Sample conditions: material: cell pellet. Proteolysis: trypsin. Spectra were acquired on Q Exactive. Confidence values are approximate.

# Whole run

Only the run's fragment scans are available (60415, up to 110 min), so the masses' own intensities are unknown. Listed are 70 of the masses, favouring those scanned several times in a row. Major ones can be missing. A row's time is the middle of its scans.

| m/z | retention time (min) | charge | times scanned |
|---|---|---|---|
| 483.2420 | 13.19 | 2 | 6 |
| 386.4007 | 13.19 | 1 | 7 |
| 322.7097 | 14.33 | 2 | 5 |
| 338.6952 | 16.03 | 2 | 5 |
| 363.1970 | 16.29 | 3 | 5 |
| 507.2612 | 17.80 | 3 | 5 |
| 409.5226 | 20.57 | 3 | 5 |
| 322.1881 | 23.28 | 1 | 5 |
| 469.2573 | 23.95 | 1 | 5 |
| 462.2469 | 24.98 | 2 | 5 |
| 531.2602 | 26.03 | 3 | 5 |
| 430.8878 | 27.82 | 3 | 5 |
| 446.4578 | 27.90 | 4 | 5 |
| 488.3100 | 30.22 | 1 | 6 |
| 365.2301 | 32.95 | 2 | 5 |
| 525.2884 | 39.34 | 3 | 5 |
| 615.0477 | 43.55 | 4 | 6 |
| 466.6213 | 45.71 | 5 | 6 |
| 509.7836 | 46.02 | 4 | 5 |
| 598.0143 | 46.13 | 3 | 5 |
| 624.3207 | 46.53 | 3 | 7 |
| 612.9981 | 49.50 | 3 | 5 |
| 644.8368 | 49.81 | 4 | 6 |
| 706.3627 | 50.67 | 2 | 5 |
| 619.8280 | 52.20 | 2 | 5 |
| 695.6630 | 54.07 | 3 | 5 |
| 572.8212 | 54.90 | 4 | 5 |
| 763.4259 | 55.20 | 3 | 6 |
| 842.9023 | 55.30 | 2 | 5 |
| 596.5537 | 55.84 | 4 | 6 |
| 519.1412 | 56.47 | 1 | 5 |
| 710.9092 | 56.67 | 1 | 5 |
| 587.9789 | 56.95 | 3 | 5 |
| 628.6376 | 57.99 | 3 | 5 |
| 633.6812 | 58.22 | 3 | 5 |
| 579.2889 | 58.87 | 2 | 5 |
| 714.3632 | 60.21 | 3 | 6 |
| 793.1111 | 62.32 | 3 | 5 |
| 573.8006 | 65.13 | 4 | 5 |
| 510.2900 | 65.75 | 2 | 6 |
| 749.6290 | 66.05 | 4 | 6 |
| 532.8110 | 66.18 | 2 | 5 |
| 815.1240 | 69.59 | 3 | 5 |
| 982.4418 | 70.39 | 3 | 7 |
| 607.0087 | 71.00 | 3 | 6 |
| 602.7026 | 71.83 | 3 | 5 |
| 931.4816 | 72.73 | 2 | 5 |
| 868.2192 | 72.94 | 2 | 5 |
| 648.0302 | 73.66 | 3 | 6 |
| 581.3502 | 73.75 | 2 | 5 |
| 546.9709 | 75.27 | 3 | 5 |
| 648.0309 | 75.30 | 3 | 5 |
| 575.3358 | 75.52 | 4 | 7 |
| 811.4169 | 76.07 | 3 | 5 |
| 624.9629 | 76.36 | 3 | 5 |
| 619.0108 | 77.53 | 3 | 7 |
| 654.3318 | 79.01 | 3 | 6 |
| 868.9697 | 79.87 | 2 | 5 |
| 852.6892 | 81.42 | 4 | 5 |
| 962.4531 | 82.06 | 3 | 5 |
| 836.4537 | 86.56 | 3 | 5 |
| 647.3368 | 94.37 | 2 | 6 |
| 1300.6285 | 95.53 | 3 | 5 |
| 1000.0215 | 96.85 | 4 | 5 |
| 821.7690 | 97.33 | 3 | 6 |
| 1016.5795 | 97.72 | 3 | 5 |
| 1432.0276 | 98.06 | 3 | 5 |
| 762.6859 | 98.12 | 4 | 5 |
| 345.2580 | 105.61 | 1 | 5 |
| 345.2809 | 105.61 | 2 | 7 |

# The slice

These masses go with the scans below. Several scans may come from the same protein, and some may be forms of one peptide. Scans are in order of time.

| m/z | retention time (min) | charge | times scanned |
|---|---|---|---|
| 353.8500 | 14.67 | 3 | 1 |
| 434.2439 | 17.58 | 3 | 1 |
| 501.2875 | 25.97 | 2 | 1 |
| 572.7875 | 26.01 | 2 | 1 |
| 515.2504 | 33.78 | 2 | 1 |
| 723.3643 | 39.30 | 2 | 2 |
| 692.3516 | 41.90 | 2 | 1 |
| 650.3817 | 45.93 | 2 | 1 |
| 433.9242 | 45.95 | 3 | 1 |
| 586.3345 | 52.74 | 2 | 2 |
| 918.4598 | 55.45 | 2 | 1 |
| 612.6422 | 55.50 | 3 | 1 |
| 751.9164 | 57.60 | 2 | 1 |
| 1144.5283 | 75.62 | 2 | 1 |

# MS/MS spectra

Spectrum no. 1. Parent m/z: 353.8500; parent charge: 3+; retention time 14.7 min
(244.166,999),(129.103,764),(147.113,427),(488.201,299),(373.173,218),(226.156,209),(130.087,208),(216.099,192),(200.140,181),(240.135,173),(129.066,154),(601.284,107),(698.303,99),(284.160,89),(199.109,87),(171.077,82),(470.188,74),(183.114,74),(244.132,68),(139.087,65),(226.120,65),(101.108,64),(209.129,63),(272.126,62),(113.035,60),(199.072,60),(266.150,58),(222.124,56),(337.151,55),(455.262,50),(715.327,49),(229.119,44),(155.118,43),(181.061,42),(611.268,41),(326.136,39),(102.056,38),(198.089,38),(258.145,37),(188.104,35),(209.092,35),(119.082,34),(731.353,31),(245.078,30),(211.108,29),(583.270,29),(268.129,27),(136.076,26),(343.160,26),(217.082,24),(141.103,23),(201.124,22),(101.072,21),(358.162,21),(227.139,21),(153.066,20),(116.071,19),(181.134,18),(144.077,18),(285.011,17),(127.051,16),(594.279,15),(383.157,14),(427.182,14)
Match: TNIDEKDPK (prob. 0.99)
Source protein: BMP family ABC transporter substrate-binding protein (FUT82_12460, A0AAE6M7N3, Treponema phagedenis)
Matched peaks: 101.108 = immonium K, 102.056 = immonium E, 129.103 = y1-H2O+, 130.087 = y1-NH3+, 147.113 = y1+, 188.104 = a2+, 198.089 = b2-H2O+, 199.072 = b2-NH3+, 216.099 = b2+, 226.156 = y2-H2O+, 227.139 = y2-NH3+, 244.166 = y2+, 343.160 = internal-NID, 358.162 = internal-IDE, 373.173 = internal-DEK, 427.182 = b4-NH3+, 488.201 = internal-DEKD, 731.353 = y6+

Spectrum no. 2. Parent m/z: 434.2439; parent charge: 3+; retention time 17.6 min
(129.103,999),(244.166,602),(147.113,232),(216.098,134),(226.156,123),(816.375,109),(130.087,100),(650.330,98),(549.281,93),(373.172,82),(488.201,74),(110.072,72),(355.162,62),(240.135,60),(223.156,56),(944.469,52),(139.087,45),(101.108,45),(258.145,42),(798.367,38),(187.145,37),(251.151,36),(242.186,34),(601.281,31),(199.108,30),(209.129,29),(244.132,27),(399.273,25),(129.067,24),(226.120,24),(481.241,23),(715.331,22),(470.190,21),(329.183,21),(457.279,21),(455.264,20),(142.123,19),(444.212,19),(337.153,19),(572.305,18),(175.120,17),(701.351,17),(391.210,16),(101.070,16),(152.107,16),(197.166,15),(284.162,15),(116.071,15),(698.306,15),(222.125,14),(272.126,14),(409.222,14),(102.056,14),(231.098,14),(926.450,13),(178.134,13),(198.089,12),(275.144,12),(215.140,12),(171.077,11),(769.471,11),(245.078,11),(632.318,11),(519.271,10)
Relative to scan 1, this peptide measures about 241.18 Da heavier. Recurring here: scan 1's y1+ and y2+. Moved by the same mass: scan 1's b2+ to 457.279 (b4+ here).
Match: IKTNIDEKDPK (prob. 0.90)
Source protein: BMP family ABC transporter substrate-binding protein (FUT82_12460, A0AAE6M7N3, Treponema phagedenis)
Matched peaks: 101.108 = immonium K, 102.056 = immonium E, 129.103 = y1-H2O+, 130.087 = y1-NH3+, 147.113 = y1+, 226.156 = y2-H2O+, 242.186 = b2+, 244.166 = y2+, 329.183 = internal-TNI, 355.162 = internal-DEK-H2O, 373.172 = internal-DEK, 444.212 = internal-TNID, 457.279 = b4+, 488.201 = internal-DEKD

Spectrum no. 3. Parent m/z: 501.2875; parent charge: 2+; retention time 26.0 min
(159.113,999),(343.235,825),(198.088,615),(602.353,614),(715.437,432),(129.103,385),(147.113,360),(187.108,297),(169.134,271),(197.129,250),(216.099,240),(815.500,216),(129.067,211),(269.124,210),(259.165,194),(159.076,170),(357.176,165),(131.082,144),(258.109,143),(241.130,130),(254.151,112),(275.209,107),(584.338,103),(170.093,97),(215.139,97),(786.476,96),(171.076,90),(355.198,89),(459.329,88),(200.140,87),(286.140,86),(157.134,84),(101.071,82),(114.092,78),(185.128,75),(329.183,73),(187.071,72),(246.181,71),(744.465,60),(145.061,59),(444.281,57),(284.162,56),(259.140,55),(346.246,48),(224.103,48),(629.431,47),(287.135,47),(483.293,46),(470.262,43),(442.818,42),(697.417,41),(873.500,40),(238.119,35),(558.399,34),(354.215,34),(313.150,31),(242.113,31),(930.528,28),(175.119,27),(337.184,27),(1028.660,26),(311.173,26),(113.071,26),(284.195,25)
Match: AGSALTGTPVK (prob. 0.99)
Source protein: Uncharacterized protein (FUT82_16345, A0AAE6IWP5, Treponema phagedenis)
Matched peaks: 101.071 = a2+, 129.067 = b2+, 129.103 = y1-H2O+, 131.082 = internal-SA-CO, 145.061 = internal-GS, 147.113 = y1+, 157.134 = internal-AL-CO, 159.076 = internal-SA, 169.134 = internal-PV-CO, 185.128 = internal-AL, 197.129 = internal-PV, 198.088 = b3-H2O+, 215.139 = internal-LT, 216.099 = b3+, 246.181 = y2+, 259.140 = a4+, 269.124 = b4-H2O+, 287.135 = b4+, 329.183 = internal-GSAL, 343.235 = y3+, 355.198 = internal-GTPV, 357.176 = internal-TGTP, 444.281 = y4+, 483.293 = y5-H2O+, 584.338 = y6-H2O+, 602.353 = y6+, 715.437 = y7+, 786.476 = y8+, 873.500 = y9+, 930.528 = y10+
Likely also present: SVADAVIAKK, 2+, precursor 501.31. Ions: 187.108 = b2+, 275.209 = y2+, 346.246 = y3+, 459.329 = y4+, 558.399 = y5+, 744.465 = y7+, 815.500 = y8+

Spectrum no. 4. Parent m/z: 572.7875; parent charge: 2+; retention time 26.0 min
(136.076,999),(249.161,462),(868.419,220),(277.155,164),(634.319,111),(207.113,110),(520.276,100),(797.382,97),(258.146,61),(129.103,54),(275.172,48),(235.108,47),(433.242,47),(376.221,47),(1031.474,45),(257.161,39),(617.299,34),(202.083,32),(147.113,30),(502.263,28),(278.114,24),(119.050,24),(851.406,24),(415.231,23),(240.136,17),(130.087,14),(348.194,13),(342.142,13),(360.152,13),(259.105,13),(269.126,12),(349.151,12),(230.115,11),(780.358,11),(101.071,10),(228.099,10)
Match: LYAYNSGTQK (prob. 0.99)
Source protein: Uncharacterized protein (FUT82_16345, A0AAE6IWP5, Treponema phagedenis)
Matched peaks: 101.071 = immonium Q, 129.103 = y1-H2O+, 130.087 = y1-NH3+, 136.076 = immonium Y, 147.113 = y1+, 202.083 = internal-NS, 207.113 = internal-YA-CO, 230.115 = internal-TQ, 235.108 = internal-YA, 249.161 = a2+, 257.161 = y2-H2O+, 258.146 = y2-NH3+, 259.105 = internal-NSG, 275.172 = y2+, 277.155 = b2+, 278.114 = internal-YN, 348.194 = b3+, 349.151 = internal-AYN, 360.152 = internal-NSGT, 376.221 = y3+, 415.231 = y4-H2O+, 433.242 = y4+, 502.263 = y5-H2O+, 520.276 = y5+, 634.319 = y6+, 780.358 = y7-NH3+, 797.382 = y7+, 868.419 = y8+, 1031.474 = y9+

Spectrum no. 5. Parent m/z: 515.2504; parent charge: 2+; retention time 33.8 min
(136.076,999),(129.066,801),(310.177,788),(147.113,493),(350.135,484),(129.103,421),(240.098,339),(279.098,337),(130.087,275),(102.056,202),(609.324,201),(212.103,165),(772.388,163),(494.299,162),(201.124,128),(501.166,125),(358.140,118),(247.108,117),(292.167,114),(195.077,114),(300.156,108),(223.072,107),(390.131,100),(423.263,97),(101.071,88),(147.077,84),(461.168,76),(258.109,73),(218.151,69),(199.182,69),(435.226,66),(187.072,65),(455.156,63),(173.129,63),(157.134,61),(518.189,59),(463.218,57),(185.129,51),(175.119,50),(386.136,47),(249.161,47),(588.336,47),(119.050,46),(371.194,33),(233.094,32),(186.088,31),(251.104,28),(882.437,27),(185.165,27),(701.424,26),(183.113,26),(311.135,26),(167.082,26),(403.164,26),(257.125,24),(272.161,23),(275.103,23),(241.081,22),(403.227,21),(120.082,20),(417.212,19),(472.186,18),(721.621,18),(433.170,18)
Match: EQYDAIYK (prob. 0.99)
Source protein: BMP family ABC transporter substrate-binding protein (FUT82_12460, A0AAE6M7N3, Treponema phagedenis)
Matched peaks: 101.071 = immonium Q, 102.056 = a1+, 129.103 = y1-H2O+, 130.087 = y1-NH3+, 136.076 = immonium Y, 147.113 = y1+, 157.134 = internal-AI-CO, 185.129 = internal-AI, 187.072 = internal-DA, 240.098 = b2-H2O+, 241.081 = b2-NH3+, 251.104 = internal-YD-CO, 258.109 = b2+, 279.098 = internal-YD, 292.167 = y2-H2O+, 300.156 = internal-DAI, 310.177 = y2+, 350.135 = internal-YDA, 403.164 = b3-H2O+, 423.263 = y3+, 463.218 = internal-YDAI, 494.299 = y4+, 518.189 = b4-H2O+, 609.324 = y5+, 772.388 = y6+, 882.437 = y7-H2O+

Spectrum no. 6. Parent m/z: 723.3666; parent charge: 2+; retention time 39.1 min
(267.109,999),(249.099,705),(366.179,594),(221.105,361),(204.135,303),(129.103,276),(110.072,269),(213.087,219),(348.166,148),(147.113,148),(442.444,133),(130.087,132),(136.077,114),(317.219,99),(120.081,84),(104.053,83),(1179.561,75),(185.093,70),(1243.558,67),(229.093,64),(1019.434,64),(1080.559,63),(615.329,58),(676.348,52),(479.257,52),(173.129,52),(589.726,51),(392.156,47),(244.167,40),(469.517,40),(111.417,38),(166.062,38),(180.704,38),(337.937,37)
Match: EHVLQYNNMLGK (prob. 0.99)
Source protein: Uncharacterized protein (FUT82_16345, A0AAE6IWP5, Treponema phagedenis)
Matched peaks: 104.053 = immonium M, 110.072 = immonium H, 129.103 = y1-H2O+, 130.087 = y1-NH3+, 136.077 = immonium Y, 147.113 = y1+, 204.135 = y2+, 229.093 = internal-NN, 249.099 = b2-H2O+, 267.109 = b2+, 317.219 = y3+, 348.166 = b3-H2O+, 366.179 = b3+, 392.156 = internal-YNN, 479.257 = b4+, 676.348 = y6+, 1080.559 = y9+

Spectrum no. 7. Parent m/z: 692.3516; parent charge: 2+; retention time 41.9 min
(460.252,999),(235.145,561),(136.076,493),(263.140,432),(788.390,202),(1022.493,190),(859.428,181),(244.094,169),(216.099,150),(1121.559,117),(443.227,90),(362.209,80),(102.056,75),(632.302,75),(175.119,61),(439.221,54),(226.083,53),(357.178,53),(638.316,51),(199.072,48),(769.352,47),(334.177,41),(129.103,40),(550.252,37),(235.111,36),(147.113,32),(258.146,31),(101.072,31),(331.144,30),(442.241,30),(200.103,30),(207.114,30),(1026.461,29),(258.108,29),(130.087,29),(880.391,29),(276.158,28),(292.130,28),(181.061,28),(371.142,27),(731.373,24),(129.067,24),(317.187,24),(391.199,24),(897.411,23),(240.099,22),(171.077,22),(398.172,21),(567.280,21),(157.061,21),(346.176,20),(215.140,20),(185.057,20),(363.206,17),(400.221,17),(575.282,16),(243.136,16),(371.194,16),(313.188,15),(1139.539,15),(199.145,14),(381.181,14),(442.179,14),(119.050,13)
Match: YVVYAGVGDPSTR (prob. 0.99)
Source protein: Uncharacterized protein (FUT82_16345, A0AAE6IWP5, Treponema phagedenis)
Matched peaks: 101.072 = internal-AG-CO, 129.067 = internal-AG, 136.076 = immonium Y, 175.119 = y1+, 199.145 = internal-VV, 235.145 = a2+, 263.140 = b2+, 292.130 = internal-YAG, 334.177 = internal-VYA, 346.176 = y3-NH3+, 362.209 = b3+, 391.199 = internal-VYAG, 442.241 = y4-H2O+, 443.227 = y4-NH3+, 460.252 = y4+, 575.282 = y5+, 632.302 = y6+, 731.373 = y7+, 788.390 = y8+, 859.428 = y9+, 1022.493 = y10+, 1121.559 = y11+
Likely also present: NEIEQMAQYEK, 2+, precursor 691.82. Ions: 147.113 = y1+, 244.094 = b2+, 276.158 = y2+, 357.178 = b3+, 439.221 = y3+, 567.280 = y4+, 638.316 = y5+, 769.352 = y6+, 897.411 = y7+, 1026.461 = y8+, 1139.539 = y9+

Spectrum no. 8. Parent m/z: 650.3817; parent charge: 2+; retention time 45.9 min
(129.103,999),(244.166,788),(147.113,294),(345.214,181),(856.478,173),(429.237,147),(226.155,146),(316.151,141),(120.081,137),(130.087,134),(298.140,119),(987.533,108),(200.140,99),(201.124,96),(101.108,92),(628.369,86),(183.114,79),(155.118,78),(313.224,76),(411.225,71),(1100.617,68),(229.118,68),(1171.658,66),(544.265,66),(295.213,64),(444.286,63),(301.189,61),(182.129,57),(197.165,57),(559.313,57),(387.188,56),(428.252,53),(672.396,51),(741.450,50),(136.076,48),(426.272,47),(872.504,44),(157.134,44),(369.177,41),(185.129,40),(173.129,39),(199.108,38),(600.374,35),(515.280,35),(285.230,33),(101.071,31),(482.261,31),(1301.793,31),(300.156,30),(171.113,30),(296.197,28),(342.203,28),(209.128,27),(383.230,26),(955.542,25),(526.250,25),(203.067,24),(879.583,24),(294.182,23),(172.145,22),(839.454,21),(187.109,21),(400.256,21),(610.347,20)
Match: KAIDSILDVTPK (prob. 0.99)
Source protein: BMP family ABC transporter substrate-binding protein (FUT82_12460, A0AAE6M7N3, Treponema phagedenis)
Matched peaks: 101.108 = a1+, 129.103 = y1-H2O+, 130.087 = y1-NH3+, 147.113 = y1+, 157.134 = internal-AI-CO, 171.113 = internal-TP-CO, 172.145 = a2+, 173.129 = internal-SI-CO, 182.129 = b2-H2O+, 183.114 = b2-NH3+, 185.129 = internal-AI, 199.108 = internal-TP, 200.140 = b2+, 201.124 = internal-SI, 203.067 = internal-DS, 226.155 = y2-H2O+, 229.118 = internal-ID, 244.166 = y2+, 285.230 = a3+, 295.213 = b3-H2O+, 296.197 = b3-NH3+, 298.140 = internal-IDS-H2O, 300.156 = internal-AID, 313.224 = b3+, 316.151 = internal-IDS, 342.203 = internal-ILD, 345.214 = y3+, 387.188 = internal-AIDS, 400.256 = a4+, 411.225 = b4-NH3+, 426.272 = y4-H2O+, 428.252 = b4+, 429.237 = internal-IDSI, 444.286 = y4+, 515.280 = b5+, 559.313 = y5+, 600.374 = a6+, 610.347 = b6-H2O+, 628.369 = b6+, 672.396 = y6+, 741.450 = b7+, 839.454 = b8-NH3+, 856.478 = b8+, 872.504 = y8+, 955.542 = b9+, 987.533 = y9+, 1100.617 = y10+, 1171.658 = y11+

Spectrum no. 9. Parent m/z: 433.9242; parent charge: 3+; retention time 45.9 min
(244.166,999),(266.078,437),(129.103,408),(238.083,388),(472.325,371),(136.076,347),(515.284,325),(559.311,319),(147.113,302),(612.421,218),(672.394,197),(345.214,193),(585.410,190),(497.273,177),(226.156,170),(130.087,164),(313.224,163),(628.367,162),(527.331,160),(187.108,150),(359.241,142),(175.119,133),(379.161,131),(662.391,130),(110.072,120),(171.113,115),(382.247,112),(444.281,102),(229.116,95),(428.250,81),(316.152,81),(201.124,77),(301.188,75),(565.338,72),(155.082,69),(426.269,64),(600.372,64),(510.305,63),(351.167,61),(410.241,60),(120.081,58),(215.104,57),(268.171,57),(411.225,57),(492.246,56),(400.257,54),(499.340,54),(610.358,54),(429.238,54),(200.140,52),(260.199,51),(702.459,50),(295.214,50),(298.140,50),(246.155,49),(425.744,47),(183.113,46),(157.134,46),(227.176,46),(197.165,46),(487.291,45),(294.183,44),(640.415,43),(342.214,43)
The same neutral mass as scan 8, in a different charge state and at about the same time. Recurring here: that scan's b5+, b6+, y1+, y2+, y3+, y4+, y5+ and y6+.
Match: KAIDSILDVTPK (prob. 0.99)
Source protein: BMP family ABC transporter substrate-binding protein (FUT82_12460, A0AAE6M7N3, Treponema phagedenis)
Matched peaks: 129.103 = y1-H2O+, 130.087 = y1-NH3+, 147.113 = y1+, 183.113 = b2-NH3+, 187.108 = internal-DV-CO, 200.140 = b2+, 201.124 = internal-SI, 215.104 = internal-DV, 226.156 = y2-H2O+, 227.176 = internal-IL, 244.166 = y2+, 295.214 = b3-H2O+, 298.140 = internal-IDS-H2O, 313.224 = b3+, 316.152 = internal-IDS, 345.214 = y3+, 400.257 = a4+, 410.241 = b4-H2O+, 411.225 = b4-NH3+, 426.269 = y4-H2O+, 428.250 = b4+, 429.238 = internal-IDSI, 444.281 = y4+, 487.291 = a5+, 497.273 = b5-H2O+, 515.284 = b5+, 559.311 = y5+, 600.372 = a6+, 610.358 = b6-H2O+, 628.367 = b6+, 672.394 = y6+
Likely also present: KRIEIPGLTFK, 3+, precursor 434.61. Ions: 294.183 = y2+, 527.331 = b4+, 565.338 = y5+, 640.415 = b5+, 662.391 = y6+

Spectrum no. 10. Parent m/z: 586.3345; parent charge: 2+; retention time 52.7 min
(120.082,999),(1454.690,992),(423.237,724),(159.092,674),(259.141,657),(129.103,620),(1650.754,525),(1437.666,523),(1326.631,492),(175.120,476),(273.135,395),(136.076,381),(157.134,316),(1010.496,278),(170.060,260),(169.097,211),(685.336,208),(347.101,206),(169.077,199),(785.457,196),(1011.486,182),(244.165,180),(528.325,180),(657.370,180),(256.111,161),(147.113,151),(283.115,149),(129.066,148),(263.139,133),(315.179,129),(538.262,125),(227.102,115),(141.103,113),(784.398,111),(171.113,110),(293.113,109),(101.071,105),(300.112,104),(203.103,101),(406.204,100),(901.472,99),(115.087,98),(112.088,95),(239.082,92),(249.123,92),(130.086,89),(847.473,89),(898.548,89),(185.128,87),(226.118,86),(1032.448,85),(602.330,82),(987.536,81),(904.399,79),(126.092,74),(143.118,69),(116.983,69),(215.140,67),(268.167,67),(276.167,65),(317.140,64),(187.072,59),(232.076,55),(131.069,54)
Against scan 8, this peptide measures about 128.09 Da lighter. Shared peaks include that scan's y1+, y2+ and y9+. Shifted by that mass: scan 8's b3+ to 185.128 (b2+ here).
Match: AIDSILDVTPK (prob. 0.90)
Source protein: BMP family ABC transporter substrate-binding protein (FUT82_12460, A0AAE6M7N3, Treponema phagedenis)
Matched peaks: 129.103 = y1-H2O+, 130.086 = y1-NH3+, 147.113 = y1+, 157.134 = a2+, 185.128 = b2+, 244.165 = y2+, 987.536 = y9+
Likely also present: NWQC(cam)RPEVFDFTR, 3+, precursor 585.61. Ions: 175.120 = y1+, 276.167 = y2+, 423.237 = y3+, 538.262 = y4+, 784.398 = y6+, 1010.496 = y8+, 1326.631 = y10+, 1454.690 = y11+

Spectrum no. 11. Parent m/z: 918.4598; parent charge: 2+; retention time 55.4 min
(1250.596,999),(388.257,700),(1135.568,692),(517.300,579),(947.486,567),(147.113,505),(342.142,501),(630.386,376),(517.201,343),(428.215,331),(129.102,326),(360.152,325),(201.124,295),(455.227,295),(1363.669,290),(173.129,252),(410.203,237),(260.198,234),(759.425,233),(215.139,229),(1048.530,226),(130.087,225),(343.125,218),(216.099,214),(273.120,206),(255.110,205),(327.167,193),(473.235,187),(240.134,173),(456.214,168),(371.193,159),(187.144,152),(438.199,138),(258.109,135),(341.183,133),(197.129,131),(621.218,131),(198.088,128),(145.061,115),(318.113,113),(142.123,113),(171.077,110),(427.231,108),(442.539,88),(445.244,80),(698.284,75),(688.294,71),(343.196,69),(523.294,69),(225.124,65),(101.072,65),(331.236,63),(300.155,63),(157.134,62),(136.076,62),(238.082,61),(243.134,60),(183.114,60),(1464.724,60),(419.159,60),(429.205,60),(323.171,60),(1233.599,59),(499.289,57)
Match: ISGNTLDSTGMEIEGAIK (prob. 0.99)
Source protein: Uncharacterized protein (FUT82_16345, A0AAE6IWP5, Treponema phagedenis)
Matched peaks: 129.102 = y1-H2O+, 130.087 = y1-NH3+, 145.061 = internal-SG, 147.113 = y1+, 173.129 = a2+, 183.114 = b2-H2O+, 187.144 = internal-TL-CO, 197.129 = internal-TL-H2O, 198.088 = internal-NT-H2O, 201.124 = b2+, 215.139 = internal-TL, 216.099 = internal-NT, 225.124 = internal-EI-H2O, 240.134 = b3-H2O+, 243.134 = internal-EI, 255.110 = internal-GNT-H2O, 258.109 = internal-EGA, 260.198 = y2+, 273.120 = internal-GNT, 300.155 = internal-IEG, 318.113 = internal-GME, 331.236 = y3+, 360.152 = internal-SGNT, 371.193 = internal-IEGA, 388.257 = y4+, 419.159 = internal-TGME, 445.244 = a5+, 455.227 = b5-H2O+, 456.214 = b5-NH3+, 473.235 = b5+, 499.289 = y5-H2O+, 517.300 = y5+, 630.386 = y6+, 759.425 = y7+, 947.486 = y9+, 1048.530 = y10+, 1135.568 = y11+, 1250.596 = y12+, 1363.669 = y13+, 1464.724 = y14+

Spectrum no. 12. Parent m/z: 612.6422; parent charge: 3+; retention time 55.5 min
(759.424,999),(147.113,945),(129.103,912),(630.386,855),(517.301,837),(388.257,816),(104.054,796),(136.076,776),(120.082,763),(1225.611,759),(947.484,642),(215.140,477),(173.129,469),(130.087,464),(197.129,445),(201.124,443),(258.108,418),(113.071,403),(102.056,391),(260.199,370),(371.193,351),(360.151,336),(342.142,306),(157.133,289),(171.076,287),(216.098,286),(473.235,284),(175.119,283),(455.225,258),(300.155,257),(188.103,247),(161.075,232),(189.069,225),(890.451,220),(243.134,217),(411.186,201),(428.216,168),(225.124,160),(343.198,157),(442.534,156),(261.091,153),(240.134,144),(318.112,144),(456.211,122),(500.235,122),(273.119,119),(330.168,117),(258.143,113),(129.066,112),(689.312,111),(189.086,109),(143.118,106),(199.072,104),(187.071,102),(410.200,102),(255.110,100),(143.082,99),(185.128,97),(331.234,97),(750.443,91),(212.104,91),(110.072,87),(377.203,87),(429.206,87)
Same neutral mass as scan 11, at another charge and at about the same time. The peaks in common include that scan's y1+, y2+, y3+, y4+, y5+, y6+, y7+ and y9+.
Match: ISGNTLDSTGMEIEGAIK (prob. 0.99)
Source protein: Uncharacterized protein (FUT82_16345, A0AAE6IWP5, Treponema phagedenis)
Matched peaks: 102.056 = immonium E, 104.054 = immonium M, 129.066 = internal-GA, 129.103 = y1-H2O+, 130.087 = y1-NH3+, 147.113 = y1+, 157.133 = internal-AI-CO, 161.075 = internal-GM-CO, 171.076 = internal-ST-H2O, 173.129 = a2+, 185.128 = internal-AI, 187.071 = internal-EG, 188.103 = internal-NT-CO, 189.069 = internal-GM, 189.086 = internal-ST, 197.129 = internal-TL-H2O, 201.124 = b2+, 215.140 = internal-TL, 216.098 = internal-NT, 225.124 = internal-EI-H2O, 240.134 = b3-H2O+, 243.134 = internal-EI, 255.110 = internal-GNT-H2O, 258.108 = internal-EGA, 258.143 = b3+, 260.199 = y2+, 261.091 = internal-ME, 273.119 = internal-GNT, 300.155 = internal-IEG, 318.112 = internal-GME, 330.168 = internal-TLD, 331.234 = y3+, 360.151 = internal-SGNT, 371.193 = internal-IEGA, 388.257 = y4+, 455.225 = b5-H2O+, 456.211 = b5-NH3+, 473.235 = b5+, 517.301 = y5+, 630.386 = y6+, 759.424 = y7+, 890.451 = y8+, 947.484 = y9+

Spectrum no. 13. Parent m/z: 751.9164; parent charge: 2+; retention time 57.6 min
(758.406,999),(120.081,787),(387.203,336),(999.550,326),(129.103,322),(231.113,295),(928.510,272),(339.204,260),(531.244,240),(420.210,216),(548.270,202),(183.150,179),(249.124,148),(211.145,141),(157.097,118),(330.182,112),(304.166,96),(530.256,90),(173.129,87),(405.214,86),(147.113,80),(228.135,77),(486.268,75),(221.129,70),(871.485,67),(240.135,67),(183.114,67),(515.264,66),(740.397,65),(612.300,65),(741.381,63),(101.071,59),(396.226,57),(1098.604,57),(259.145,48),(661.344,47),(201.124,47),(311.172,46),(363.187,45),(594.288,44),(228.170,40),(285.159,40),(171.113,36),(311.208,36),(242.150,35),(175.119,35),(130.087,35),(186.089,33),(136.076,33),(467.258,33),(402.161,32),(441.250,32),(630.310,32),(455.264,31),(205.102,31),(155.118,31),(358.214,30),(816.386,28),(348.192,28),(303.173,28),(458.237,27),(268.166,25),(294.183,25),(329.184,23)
Match: GVFTVAGIPIQGSEK (prob. 0.99)
Source protein: Uncharacterized protein (FUT82_16345, A0AAE6IWP5, Treponema phagedenis)
Matched peaks: 101.071 = immonium Q, 120.081 = immonium F, 129.103 = a2+, 130.087 = y1-NH3+, 147.113 = y1+, 157.097 = b2+, 171.113 = internal-VA, 173.129 = internal-TV-CO, 183.114 = internal-TV-H2O, 183.150 = internal-IP-CO, 186.089 = internal-QG, 201.124 = internal-TV, 211.145 = internal-IP, 221.129 = internal-FT-CO, 228.135 = internal-VAG, 231.113 = internal-FT-H2O, 242.150 = internal-IQ, 249.124 = internal-FT, 268.166 = internal-GIP, 304.166 = b3+, 329.184 = internal-TVAG, 330.182 = internal-VFT-H2O, 339.204 = internal-PIQ, 348.192 = internal-VFT, 363.187 = y3+, 387.203 = b4-H2O+, 396.226 = internal-PIQG, 402.161 = internal-QGSE, 405.214 = b4+, 420.210 = y4+, 486.268 = b5-H2O+, 530.256 = y5-H2O+, 531.244 = y5-NH3+, 548.270 = y5+, 612.300 = internal-PIQGSE, 740.397 = y7-H2O+, 741.381 = y7-NH3+, 758.406 = y7+, 871.485 = y8+, 928.510 = y9+, 999.550 = y10+

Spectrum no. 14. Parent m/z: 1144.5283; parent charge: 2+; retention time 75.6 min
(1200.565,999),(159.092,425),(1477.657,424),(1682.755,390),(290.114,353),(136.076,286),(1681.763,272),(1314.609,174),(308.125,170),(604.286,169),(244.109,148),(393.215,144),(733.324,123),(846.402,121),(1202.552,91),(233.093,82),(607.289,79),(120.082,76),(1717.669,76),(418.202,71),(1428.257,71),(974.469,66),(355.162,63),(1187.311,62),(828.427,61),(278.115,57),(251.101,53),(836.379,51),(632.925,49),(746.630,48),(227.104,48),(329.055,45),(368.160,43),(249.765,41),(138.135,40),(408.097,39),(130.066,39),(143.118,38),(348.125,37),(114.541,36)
Match: YSGLWGFYNPEQLEWNRE (prob. 0.99)
Source protein: Uncharacterized protein (FUT82_16345, A0AAE6IWP5, Treponema phagedenis)
Matched peaks: 120.082 = immonium F, 136.076 = immonium Y, 159.092 = immonium W, 227.104 = internal-PE, 233.093 = b2-H2O+, 244.109 = internal-WG, 251.101 = b2+, 278.115 = internal-YN, 290.114 = b3-H2O+, 308.125 = b3+, 355.162 = internal-PEQ, 368.160 = internal-GFY, 418.202 = y3+, 604.286 = y4+, 607.289 = b5+, 733.324 = y5+, 846.402 = y6+, 974.469 = y7+, 1200.565 = y9+, 1314.609 = y10+, 1477.657 = y11+, 1681.763 = y13+, 1682.755 = y13+ iso1

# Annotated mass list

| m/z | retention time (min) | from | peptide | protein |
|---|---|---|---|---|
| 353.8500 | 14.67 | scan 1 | TNIDEKDPK | BMP family ABC transporter substrate-binding protein (A0AAE6M7N3) |
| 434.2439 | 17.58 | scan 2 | IKTNIDEKDPK | BMP family ABC transporter substrate-binding protein (A0AAE6M7N3) |
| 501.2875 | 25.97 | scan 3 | AGSALTGTPVK | Uncharacterized protein (A0AAE6IWP5) |
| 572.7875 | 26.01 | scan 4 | LYAYNSGTQK | Uncharacterized protein (A0AAE6IWP5) |
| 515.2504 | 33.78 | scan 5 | EQYDAIYK | BMP family ABC transporter substrate-binding protein (A0AAE6M7N3) |
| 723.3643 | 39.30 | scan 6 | EHVLQYNNMLGK | Uncharacterized protein (A0AAE6IWP5) |
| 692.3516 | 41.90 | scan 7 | YVVYAGVGDPSTR | Uncharacterized protein (A0AAE6IWP5) |
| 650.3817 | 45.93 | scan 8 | KAIDSILDVTPK | BMP family ABC transporter substrate-binding protein (A0AAE6M7N3) |
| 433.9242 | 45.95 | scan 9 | KAIDSILDVTPK | BMP family ABC transporter substrate-binding protein (A0AAE6M7N3) |
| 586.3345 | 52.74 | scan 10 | AIDSILDVTPK | BMP family ABC transporter substrate-binding protein (A0AAE6M7N3) |
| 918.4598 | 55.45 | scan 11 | ISGNTLDSTGMEIEGAIK | Uncharacterized protein (A0AAE6IWP5) |
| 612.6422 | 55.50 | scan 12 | ISGNTLDSTGMEIEGAIK | Uncharacterized protein (A0AAE6IWP5) |
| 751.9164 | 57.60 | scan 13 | GVFTVAGIPIQGSEK | Uncharacterized protein (A0AAE6IWP5) |
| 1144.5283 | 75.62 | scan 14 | YSGLWGFYNPEQLEWNRE | Uncharacterized protein (A0AAE6IWP5) |

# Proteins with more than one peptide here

- Scans 1, 2, 5, 8, 9 and 10: 5 peptides of BMP family ABC transporter substrate-binding protein (FUT82_12460, A0AAE6M7N3, Treponema phagedenis). These scans cover residues 335-342 and 351-373 of its 383 residues.
- Scans 3, 4, 6, 7, 11, 12, 13 and 14: 7 peptides of Uncharacterized protein (FUT82_16345, A0AAE6IWP5, Treponema phagedenis). These scans cover residues 101-115, 142-159, 175-185, 204-213, 277-288 and 305-335 of its 335 residues.